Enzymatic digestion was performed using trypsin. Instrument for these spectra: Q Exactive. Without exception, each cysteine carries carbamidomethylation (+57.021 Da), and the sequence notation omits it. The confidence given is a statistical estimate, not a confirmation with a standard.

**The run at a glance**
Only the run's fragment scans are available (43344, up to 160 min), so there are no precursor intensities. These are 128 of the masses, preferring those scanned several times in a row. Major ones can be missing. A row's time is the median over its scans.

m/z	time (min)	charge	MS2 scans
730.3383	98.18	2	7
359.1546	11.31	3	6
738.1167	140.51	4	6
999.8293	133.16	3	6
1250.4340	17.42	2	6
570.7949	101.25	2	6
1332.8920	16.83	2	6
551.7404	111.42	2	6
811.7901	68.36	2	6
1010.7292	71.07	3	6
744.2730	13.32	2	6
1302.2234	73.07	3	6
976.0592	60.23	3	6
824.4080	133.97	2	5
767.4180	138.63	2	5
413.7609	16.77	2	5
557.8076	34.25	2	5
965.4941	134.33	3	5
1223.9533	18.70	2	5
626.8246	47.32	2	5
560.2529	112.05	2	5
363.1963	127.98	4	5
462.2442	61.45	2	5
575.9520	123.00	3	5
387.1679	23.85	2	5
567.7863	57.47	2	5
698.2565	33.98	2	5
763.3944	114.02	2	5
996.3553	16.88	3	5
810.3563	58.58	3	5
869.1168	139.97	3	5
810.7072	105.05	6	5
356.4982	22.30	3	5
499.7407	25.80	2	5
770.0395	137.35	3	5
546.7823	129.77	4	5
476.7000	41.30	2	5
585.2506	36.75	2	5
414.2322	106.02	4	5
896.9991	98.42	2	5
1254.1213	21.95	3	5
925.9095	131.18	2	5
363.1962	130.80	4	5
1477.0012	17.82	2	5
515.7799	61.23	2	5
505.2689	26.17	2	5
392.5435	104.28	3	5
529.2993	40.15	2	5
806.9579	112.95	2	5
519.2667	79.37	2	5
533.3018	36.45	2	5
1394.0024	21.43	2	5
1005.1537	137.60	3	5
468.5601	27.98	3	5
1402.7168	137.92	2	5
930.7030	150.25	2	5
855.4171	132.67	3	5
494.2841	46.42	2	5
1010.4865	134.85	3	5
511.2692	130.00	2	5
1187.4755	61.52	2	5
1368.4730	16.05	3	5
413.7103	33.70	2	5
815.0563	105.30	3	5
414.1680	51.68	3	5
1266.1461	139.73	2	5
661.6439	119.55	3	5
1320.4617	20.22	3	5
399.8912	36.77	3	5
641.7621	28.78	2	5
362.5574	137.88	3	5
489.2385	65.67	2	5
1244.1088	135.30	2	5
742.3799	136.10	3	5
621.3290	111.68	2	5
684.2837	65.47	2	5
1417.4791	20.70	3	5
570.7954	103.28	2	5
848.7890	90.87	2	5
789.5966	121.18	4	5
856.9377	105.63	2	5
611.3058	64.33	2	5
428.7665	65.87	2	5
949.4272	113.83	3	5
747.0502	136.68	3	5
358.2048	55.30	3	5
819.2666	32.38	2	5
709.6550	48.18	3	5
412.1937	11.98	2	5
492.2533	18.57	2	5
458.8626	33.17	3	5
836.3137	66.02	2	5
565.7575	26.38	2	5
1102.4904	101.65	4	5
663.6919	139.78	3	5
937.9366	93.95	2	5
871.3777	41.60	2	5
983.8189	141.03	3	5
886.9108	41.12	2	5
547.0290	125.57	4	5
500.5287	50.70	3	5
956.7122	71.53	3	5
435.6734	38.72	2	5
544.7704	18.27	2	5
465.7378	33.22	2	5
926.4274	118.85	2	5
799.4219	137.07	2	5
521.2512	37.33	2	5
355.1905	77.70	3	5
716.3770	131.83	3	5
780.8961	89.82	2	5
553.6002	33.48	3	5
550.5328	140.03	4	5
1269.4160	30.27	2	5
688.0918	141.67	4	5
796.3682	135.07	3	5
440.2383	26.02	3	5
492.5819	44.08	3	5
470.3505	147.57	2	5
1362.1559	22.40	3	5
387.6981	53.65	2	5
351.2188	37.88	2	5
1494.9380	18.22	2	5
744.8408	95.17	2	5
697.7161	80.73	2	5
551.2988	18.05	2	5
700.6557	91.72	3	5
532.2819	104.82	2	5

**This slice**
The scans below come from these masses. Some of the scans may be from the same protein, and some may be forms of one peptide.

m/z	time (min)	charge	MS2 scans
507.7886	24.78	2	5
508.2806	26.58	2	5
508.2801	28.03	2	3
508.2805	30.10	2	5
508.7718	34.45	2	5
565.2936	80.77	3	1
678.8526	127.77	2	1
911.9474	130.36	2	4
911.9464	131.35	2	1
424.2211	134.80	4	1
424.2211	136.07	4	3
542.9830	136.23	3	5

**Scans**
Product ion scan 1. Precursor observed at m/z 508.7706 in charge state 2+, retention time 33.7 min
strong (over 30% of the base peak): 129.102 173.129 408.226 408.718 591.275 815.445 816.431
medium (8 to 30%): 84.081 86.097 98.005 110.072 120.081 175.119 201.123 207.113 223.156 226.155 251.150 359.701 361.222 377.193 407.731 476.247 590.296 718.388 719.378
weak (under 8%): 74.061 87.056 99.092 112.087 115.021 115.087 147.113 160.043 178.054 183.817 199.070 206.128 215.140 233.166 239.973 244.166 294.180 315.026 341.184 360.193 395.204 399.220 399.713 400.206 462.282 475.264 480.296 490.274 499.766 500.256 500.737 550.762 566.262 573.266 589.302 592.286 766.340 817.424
Peptide matches:
1. SLPKN(deam)N(deam)SVR - 80%
Ion assignments: 84.081: immonium K-NH3, 86.097: immonium L/I, 112.087: immonium R-NH3, 173.129: a2, 175.119: y1, 201.123: b2, 226.155: int. PK, 341.184: int. PKN(deam), 360.193: y6++, 361.222: y3, 399.713: y7-H2O++, 400.206: y7-NH3++, 408.718: y7++, 476.247: y4, 499.766: prec-H2O++, 500.256: prec-NH3++, 573.266: y5-H2O, 591.275: y5, 719.378: y6, 816.431: y7

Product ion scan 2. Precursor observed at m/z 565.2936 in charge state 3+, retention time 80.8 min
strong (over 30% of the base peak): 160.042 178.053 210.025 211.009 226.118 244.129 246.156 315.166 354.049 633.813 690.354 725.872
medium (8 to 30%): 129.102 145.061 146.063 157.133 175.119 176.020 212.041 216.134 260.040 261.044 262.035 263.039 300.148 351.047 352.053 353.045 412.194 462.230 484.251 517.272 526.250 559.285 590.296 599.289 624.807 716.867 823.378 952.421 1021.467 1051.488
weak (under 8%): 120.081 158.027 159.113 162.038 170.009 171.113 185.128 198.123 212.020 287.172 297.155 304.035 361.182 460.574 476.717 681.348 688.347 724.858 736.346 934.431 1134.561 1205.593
Peptide matches:
1. GSVAISKVESHHTDAR - 99%
Ion assignments: 145.061: b2, 157.133: int. AI-CO, 171.113: int. VA, 175.119: y1, 185.128: int. AI, 216.134: a3, 226.118: b3-H2O, 244.129: b3, 246.156: y2, 287.172: a4, 297.155: b4-H2O, 300.148: y5++, 315.166: b4, 361.182: y3, 412.194: y7++, 462.230: y4, 476.717: y8++, 484.251: y13+++, 517.272: y14+++, 526.250: y9++, 559.285: prec-H2O+++, 590.296: y10++, 599.289: y5, 624.807: y11-H2O++, 633.813: y11++, 681.348: y12-H2O++, 690.354: y12++, 716.867: y13-H2O++, 724.858: b14++, 725.872: y13++, 736.346: y6, 823.378: y7, 952.421: y8, 1051.488: y9

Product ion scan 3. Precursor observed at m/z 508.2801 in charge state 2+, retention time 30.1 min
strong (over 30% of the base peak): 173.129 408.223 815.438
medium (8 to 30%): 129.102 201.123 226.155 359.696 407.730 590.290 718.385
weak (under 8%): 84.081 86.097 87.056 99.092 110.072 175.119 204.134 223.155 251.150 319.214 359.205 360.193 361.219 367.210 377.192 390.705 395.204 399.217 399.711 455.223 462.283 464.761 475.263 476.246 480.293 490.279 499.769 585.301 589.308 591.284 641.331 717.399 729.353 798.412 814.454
Peptide matches:
1. SLPKNN(deam)SVR - 55%
2. SLPKN(deam)NSVR - 45%
Ion assignments for the leading candidate: 84.081: immonium K-NH3, 86.097: immonium L/I, 87.056: immonium N, 173.129: a2, 175.119: y1, 201.123: b2, 226.155: int. PK, 359.696: y6++, 361.219: y3, 399.217: y7-H2O++, 399.711: y7-NH3++, 408.223: y7++, 455.223: int. PKNN(deam), 464.761: y8++, 476.246: y4, 499.769: prec-NH3++, 590.290: y5, 718.385: y6, 798.412: y7-NH3, 815.438: y7

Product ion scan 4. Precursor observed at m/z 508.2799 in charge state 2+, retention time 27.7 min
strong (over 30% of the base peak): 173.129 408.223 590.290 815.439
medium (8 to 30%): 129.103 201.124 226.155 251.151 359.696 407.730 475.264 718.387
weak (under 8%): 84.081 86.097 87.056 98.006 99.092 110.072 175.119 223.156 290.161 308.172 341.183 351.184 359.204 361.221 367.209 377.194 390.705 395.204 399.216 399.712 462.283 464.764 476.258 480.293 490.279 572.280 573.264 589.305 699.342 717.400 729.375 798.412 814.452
Peptide matches:
1. SLPKN(deam)NSVR - 98%
Ion assignments: 84.081: immonium K-NH3, 86.097: immonium L/I, 87.056: immonium N, 173.129: a2, 175.119: y1, 201.124: b2, 226.155: int. PK, 341.183: int. PKN(deam), 351.184: y6-NH3++, 359.696: y6++, 361.221: y3, 399.216: y7-H2O++, 399.712: y7-NH3++, 408.223: y7++, 464.764: y8++, 475.264: y4, 572.280: y5-H2O, 573.264: y5-NH3, 590.290: y5, 718.387: y6, 798.412: y7-NH3, 815.439: y7

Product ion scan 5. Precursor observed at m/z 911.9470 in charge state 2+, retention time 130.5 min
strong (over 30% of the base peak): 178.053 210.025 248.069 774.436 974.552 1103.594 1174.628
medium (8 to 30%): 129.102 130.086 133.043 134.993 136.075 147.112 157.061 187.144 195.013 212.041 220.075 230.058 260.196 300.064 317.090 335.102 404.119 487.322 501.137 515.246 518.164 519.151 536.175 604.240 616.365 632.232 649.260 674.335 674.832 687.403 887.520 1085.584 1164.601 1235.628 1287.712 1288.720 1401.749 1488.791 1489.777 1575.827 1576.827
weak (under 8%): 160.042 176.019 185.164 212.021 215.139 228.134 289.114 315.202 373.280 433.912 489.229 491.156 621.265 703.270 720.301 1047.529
Peptide matches:
1. CSSSNLAESISAENLLK - 99%
Ion assignments: 129.102: y1-H2O, 130.086: y1-NH3, 133.043: a1, 147.112: y1, 220.075: a2, 228.134: int. NL, 230.058: b2-H2O, 248.069: b2, 260.196: y2, 289.114: int. SSN, 317.090: b3-H2O, 335.102: b3, 373.280: y3, 404.119: b4-H2O, 487.322: y4, 518.164: b5-H2O, 519.151: b5-NH3, 536.175: b5, 616.365: y5, 621.265: a6, 632.232: b6-NH3, 649.260: b6, 687.403: y6, 703.270: b7-NH3, 720.301: b7, 774.436: y7, 887.520: y8, 974.552: y9, 1085.584: y10-H2O, 1103.594: y10, 1174.628: y11, 1287.712: y12, 1288.720: y12 isotope, 1401.749: y13, 1488.791: y14, 1575.827: y15, 1576.827: y15 isotope

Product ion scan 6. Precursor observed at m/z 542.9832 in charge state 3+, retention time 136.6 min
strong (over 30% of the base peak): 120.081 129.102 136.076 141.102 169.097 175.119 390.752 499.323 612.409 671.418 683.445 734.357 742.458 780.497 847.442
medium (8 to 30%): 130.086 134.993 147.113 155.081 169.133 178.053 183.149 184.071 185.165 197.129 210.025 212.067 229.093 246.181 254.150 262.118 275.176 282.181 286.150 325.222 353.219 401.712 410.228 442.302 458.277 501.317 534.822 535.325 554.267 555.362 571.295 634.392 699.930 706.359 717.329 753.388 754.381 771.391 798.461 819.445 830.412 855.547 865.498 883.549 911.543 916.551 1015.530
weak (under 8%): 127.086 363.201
Peptide matches:
1. NNSVRYLPAIGPVVK - 99%
Ion assignments: 127.086: int. GP-CO, 129.102: y1-H2O, 130.086: y1-NH3, 136.076: immonium Y, 141.102: int. PA-CO, 147.113: y1, 155.081: int. GP, 169.097: int. PA, 169.133: int. PV-CO, 197.129: int. PV, 212.067: b2-NH3, 229.093: b2, 246.181: y2, 254.150: int. GPV, 282.181: int. LPA, 286.150: b5++, 353.219: int. GPVV, 390.752: y8++, 442.302: y4, 499.323: y5, 535.325: int. PAIGPV, 554.267: b5-NH3, 571.295: b5, 612.409: y6, 683.445: y7, 699.930: y13++, 706.359: a6, 717.329: b6-NH3, 734.357: b6, 780.497: y8, 819.445: a7, 830.412: b7-NH3, 847.442: b7, 1015.530: b9

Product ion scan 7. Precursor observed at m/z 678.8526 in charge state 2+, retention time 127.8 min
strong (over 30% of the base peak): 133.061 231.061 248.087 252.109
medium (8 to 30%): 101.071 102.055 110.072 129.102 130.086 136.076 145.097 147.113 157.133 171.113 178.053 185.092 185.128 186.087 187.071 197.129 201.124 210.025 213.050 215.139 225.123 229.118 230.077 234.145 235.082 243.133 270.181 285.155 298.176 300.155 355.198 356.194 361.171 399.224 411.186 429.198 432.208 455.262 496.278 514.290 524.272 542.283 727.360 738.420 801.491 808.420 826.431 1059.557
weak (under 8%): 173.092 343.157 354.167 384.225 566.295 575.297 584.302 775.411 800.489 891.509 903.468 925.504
Peptide matches:
1. EIEGIGQVVALDN - 99%
Ion assignments: 101.071: immonium Q, 102.055: a1, 133.061: y1, 157.133: int. AL-CO, 171.113: int. GI, 185.128: int. AL, 186.087: int. GQ, 187.071: int. EG, 201.124: int. LD-CO, 215.139: a2, 225.123: b2-H2O, 229.118: int. LD, 230.077: y2-H2O, 231.061: y2-NH3, 243.133: b2, 248.087: y2, 270.181: int. VVA, 285.155: int. GQV, 300.155: int. IEG, 343.157: y3-H2O, 354.167: b3-H2O, 356.194: int. GIGQ, 361.171: y3, 384.225: int. GQVV, 399.224: int. VALD, 411.186: b4-H2O, 429.198: b4, 432.208: y4, 514.290: a5, 524.272: b5-H2O, 542.283: b5, 727.360: b7, 808.420: b8-H2O, 826.431: b8, 925.504: b9

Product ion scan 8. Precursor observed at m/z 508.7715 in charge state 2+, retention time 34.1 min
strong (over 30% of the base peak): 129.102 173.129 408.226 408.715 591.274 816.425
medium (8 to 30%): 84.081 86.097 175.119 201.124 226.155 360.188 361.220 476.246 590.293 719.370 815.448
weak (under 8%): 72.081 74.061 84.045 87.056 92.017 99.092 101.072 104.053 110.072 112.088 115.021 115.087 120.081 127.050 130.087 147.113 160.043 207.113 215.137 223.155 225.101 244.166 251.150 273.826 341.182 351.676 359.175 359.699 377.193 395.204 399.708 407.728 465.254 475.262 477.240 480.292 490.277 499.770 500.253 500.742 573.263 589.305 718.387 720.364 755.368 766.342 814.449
Against scan 4, this peptide measures about 0.98 Da heavier. Recurring here: scan 4's b2, y1 and y3. Moved by the same mass, divided by the ion's charge: scan 4's y4 to 476.246, y5 to 591.274, y6 to 719.370, y6++ to 360.188, y7 to 816.425.
Peptide matches:
1. SLPKN(deam)N(deam)SVR - 95%
Ion assignments: 72.081: immonium V, 84.081: immonium K-NH3, 86.097: immonium L/I, 112.088: immonium R-NH3, 173.129: a2, 175.119: y1, 201.124: b2, 226.155: int. PK, 341.182: int. PKN(deam), 351.676: y6-NH3++, 360.188: y6++, 361.220: y3, 399.708: y7-H2O++, 408.715: y7++, 465.254: y8++, 476.246: y4, 499.770: prec-H2O++, 573.263: y5-H2O, 591.274: y5, 719.370: y6, 816.425: y7

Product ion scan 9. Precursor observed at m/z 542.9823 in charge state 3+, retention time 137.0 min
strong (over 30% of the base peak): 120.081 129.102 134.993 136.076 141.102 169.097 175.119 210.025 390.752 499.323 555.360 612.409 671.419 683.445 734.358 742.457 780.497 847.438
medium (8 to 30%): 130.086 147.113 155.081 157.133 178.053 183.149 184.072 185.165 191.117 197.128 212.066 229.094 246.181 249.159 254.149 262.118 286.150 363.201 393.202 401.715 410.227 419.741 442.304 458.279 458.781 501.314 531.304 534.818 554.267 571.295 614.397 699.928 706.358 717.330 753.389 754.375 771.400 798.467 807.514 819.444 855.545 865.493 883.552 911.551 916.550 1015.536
The same precursor as scan 6 and at about the same time. Recurring here: that scan's y2, y4, y5, y6, y7, y8, y8++ and y13++.
Peptide matches:
1. NNSVRYLPAIGPVVK - 99%
Ion assignments: 129.102: y1-H2O, 130.086: y1-NH3, 136.076: immonium Y, 147.113: y1, 212.066: b2-NH3, 229.094: b2, 246.181: y2, 254.149: int. GPV, 286.150: b5++, 390.752: y8++, 442.304: y4, 499.323: y5, 554.267: b5-NH3, 571.295: b5, 612.409: y6, 683.445: y7, 699.928: y13++, 706.358: a6, 717.330: b6-NH3, 734.358: b6, 780.497: y8, 819.444: a7, 847.438: b7, 1015.536: b9

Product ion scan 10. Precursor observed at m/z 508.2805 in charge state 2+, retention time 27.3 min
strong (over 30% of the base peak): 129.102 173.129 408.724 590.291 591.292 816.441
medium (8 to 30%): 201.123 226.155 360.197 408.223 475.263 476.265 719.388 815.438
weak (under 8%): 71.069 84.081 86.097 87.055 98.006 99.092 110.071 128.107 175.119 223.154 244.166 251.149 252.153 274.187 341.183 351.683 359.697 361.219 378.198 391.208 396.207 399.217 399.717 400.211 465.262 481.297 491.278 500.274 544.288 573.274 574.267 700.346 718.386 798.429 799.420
The same precursor as scan 4 and at about the same time. The peaks in common include scan 4's y1, y3, y4, y5, y6, y6++, y7 and y7++.
Peptide matches:
1. SLPKN(deam)NSVR - 95%
Ion assignments: 84.081: immonium K-NH3, 86.097: immonium L/I, 87.055: immonium N, 173.129: a2, 175.119: y1, 201.123: b2, 274.187: y2, 341.183: int. PKN(deam), 359.697: y6++, 361.219: y3, 399.217: y7-H2O++, 408.223: y7++, 475.263: y4, 590.291: y5, 718.386: y6, 815.438: y7

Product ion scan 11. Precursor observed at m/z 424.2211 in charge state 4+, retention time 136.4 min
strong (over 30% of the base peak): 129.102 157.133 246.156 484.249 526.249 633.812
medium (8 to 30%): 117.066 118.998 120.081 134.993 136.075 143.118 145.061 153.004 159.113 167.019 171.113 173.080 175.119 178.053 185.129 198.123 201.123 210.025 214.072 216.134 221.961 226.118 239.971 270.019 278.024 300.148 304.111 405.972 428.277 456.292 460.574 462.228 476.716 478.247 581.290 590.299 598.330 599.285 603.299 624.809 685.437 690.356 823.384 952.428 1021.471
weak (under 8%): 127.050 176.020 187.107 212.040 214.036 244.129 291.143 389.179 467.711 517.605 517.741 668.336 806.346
The same neutral mass as scan 2, at another charge, but 56 min later. Recurring here: that scan's y7, y8, y8++, y9++, y10++, y11++, y12++ and y13+++.
Peptide matches:
1. GSVAISKVESHHTDAR - 99%
Ion assignments: 117.066: a2, 127.050: b2-H2O, 143.118: int. VA-CO, 145.061: b2, 157.133: int. AI-CO, 159.113: int. SV-CO, 171.113: int. VA, 175.119: y1, 185.129: int. AI, 187.107: int. SV, 201.123: int. IS, 216.134: a3, 226.118: b3-H2O, 244.129: b3, 246.156: y2, 291.143: y5-H2O++, 300.148: y5++, 460.574: y12+++, 462.228: y4, 467.711: y8-H2O++, 476.716: y8++, 484.249: y13+++, 517.741: y9-NH3++, 526.249: y9++, 590.299: y10++, 599.285: y5, 624.809: y11-H2O++, 633.812: y11++, 690.356: y12++, 806.346: y7-NH3, 823.384: y7, 952.428: y8

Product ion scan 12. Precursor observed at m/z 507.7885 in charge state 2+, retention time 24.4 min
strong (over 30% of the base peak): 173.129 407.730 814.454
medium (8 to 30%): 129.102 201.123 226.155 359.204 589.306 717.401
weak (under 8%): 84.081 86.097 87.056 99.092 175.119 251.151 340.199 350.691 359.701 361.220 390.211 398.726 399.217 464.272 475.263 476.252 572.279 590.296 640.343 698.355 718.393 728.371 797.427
Relative to scan 4, the neutral mass is about 0.98 Da lighter. Recurring here: that scan's b2, y1, y3 and y4. Moved by the same mass, divided by the ion's charge: scan 4's y5 to 589.306, y6 to 717.401, y6++ to 359.204, y7 to 814.454, y7++ to 407.730.
Peptide matches:
1. SLPKNNSVR - 99%
Ion assignments: 84.081: immonium K-NH3, 86.097: immonium L/I, 87.056: immonium N, 173.129: a2, 175.119: y1, 201.123: b2, 226.155: int. PK, 340.199: int. PKN, 350.691: y6-NH3++, 359.204: y6++, 361.220: y3, 398.726: y7-H2O++, 399.217: y7-NH3++, 407.730: y7++, 464.272: y8++, 475.263: y4, 572.279: y5-NH3, 589.306: y5, 640.343: int. PKNNSV, 717.401: y6, 797.427: y7-NH3, 814.454: y7

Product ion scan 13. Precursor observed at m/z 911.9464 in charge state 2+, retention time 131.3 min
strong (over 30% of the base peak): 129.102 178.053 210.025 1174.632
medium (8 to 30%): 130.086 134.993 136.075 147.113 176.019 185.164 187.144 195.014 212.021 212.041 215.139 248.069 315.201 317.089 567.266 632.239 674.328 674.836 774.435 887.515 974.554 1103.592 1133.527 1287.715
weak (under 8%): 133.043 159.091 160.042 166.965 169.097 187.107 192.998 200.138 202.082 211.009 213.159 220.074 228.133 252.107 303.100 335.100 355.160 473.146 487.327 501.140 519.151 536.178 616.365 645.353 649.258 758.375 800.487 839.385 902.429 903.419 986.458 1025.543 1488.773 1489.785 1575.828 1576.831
The same precursor as scan 5. Shared peaks include scan 5's y7, y8, y9, y10, y11, y12, y14 and y15.
Peptide matches:
1. CSSSNLAESISAENLLK - 99%
Ion assignments: 129.102: y1-H2O, 130.086: y1-NH3, 133.043: a1, 147.113: y1, 220.074: a2, 248.069: b2, 317.089: b3-H2O, 335.100: b3, 487.327: y4, 519.151: b5-NH3, 536.178: b5, 616.365: y5, 632.239: b6-NH3, 649.258: b6, 774.435: y7, 887.515: y8, 903.419: prec-NH3++, 974.554: y9, 1103.592: y10, 1174.632: y11, 1287.715: y12, 1488.773: y14, 1489.785: y14 isotope, 1575.828: y15, 1576.831: y15 isotope

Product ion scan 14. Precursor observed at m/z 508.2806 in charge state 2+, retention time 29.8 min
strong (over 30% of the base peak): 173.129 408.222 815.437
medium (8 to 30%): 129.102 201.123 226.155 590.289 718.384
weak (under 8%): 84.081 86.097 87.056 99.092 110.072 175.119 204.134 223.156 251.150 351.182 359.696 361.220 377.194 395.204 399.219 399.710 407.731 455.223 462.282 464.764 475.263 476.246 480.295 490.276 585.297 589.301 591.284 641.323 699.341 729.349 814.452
The same precursor as scan 10, but 2 min later. A modification may sit on another residue here, which would move the fragments between the two sites. Shared peaks include scan 10's b2, y1, y3, y5, y6, y6++, y7 and y7++.
Peptide matches:
1. SLPKNN(deam)SVR - 60%
2. SLPKN(deam)NSVR - 35%
Ion assignments for the leading candidate: 84.081: immonium K-NH3, 86.097: immonium L/I, 87.056: immonium N, 173.129: a2, 175.119: y1, 201.123: b2, 226.155: int. PK, 351.182: y6-NH3++, 359.696: y6++, 361.220: y3, 399.219: y7-H2O++, 399.710: y7-NH3++, 408.222: y7++, 455.223: int. PKNN(deam), 464.764: y8++, 476.246: y4, 590.289: y5, 641.323: int. PKNN(deam)SV, 718.384: y6, 815.437: y7

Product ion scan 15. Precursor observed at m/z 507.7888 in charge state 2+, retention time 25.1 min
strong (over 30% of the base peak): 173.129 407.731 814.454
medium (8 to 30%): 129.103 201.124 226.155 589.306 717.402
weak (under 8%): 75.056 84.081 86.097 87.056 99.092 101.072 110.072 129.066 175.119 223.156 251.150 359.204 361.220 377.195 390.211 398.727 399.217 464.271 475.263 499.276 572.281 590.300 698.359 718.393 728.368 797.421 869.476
The same precursor as scan 12. Shared peaks include that scan's y3, y4, y5, y6, y6++, y7, y7++ and y8++.
Peptide matches:
1. SLPKNNSVR - 99%
Ion assignments: 84.081: immonium K-NH3, 86.097: immonium L/I, 87.056: immonium N, 173.129: a2, 175.119: y1, 201.124: b2, 226.155: int. PK, 359.204: y6++, 361.220: y3, 398.727: y7-H2O++, 399.217: y7-NH3++, 407.731: y7++, 464.271: y8++, 475.263: y4, 499.276: prec-NH3++, 572.281: y5-NH3, 589.306: y5, 717.402: y6, 797.421: y7-NH3, 814.454: y7

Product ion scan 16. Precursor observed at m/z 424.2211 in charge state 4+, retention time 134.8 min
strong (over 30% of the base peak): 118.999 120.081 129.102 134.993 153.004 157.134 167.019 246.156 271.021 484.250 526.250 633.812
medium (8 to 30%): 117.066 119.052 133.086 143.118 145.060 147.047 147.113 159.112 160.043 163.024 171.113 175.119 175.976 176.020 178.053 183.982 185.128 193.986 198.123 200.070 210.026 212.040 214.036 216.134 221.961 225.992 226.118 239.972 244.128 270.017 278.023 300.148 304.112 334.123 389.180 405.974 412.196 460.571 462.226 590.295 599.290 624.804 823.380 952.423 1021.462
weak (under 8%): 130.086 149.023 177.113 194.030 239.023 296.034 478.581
Same precursor as scan 11, but 2 min earlier. The peaks in common include that scan's y5++, y7, y8, y9++, y10++, y11++, y12+++ and y13+++.
Peptide matches:
1. GSVAISKVESHHTDAR - 99%
Ion assignments: 117.066: a2, 145.060: b2, 175.119: y1, 216.134: a3, 226.118: b3-H2O, 244.128: b3, 246.156: y2, 300.148: y5++, 412.196: y7++, 460.571: y12+++, 462.226: y4, 484.250: y13+++, 526.250: y9++, 590.295: y10++, 599.290: y5, 624.804: y11-H2O++, 633.812: y11++, 823.380: y7, 952.423: y8

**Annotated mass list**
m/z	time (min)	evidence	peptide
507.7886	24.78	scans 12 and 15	SLPKNNSVR
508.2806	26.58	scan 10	SLPKN(deam)NSVR
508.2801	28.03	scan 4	SLPKN(deam)NSVR
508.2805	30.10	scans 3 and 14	SLPKNN(deam)SVR (site uncertain)
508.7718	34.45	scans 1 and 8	SLPKN(deam)N(deam)SVR
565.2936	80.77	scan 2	GSVAISKVESHHTDAR
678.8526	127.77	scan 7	EIEGIGQVVALDN
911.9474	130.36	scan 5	CSSSNLAESISAENLLK
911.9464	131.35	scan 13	CSSSNLAESISAENLLK
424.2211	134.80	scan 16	GSVAISKVESHHTDAR
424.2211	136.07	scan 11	GSVAISKVESHHTDAR
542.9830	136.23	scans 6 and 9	NNSVRYLPAIGPVVK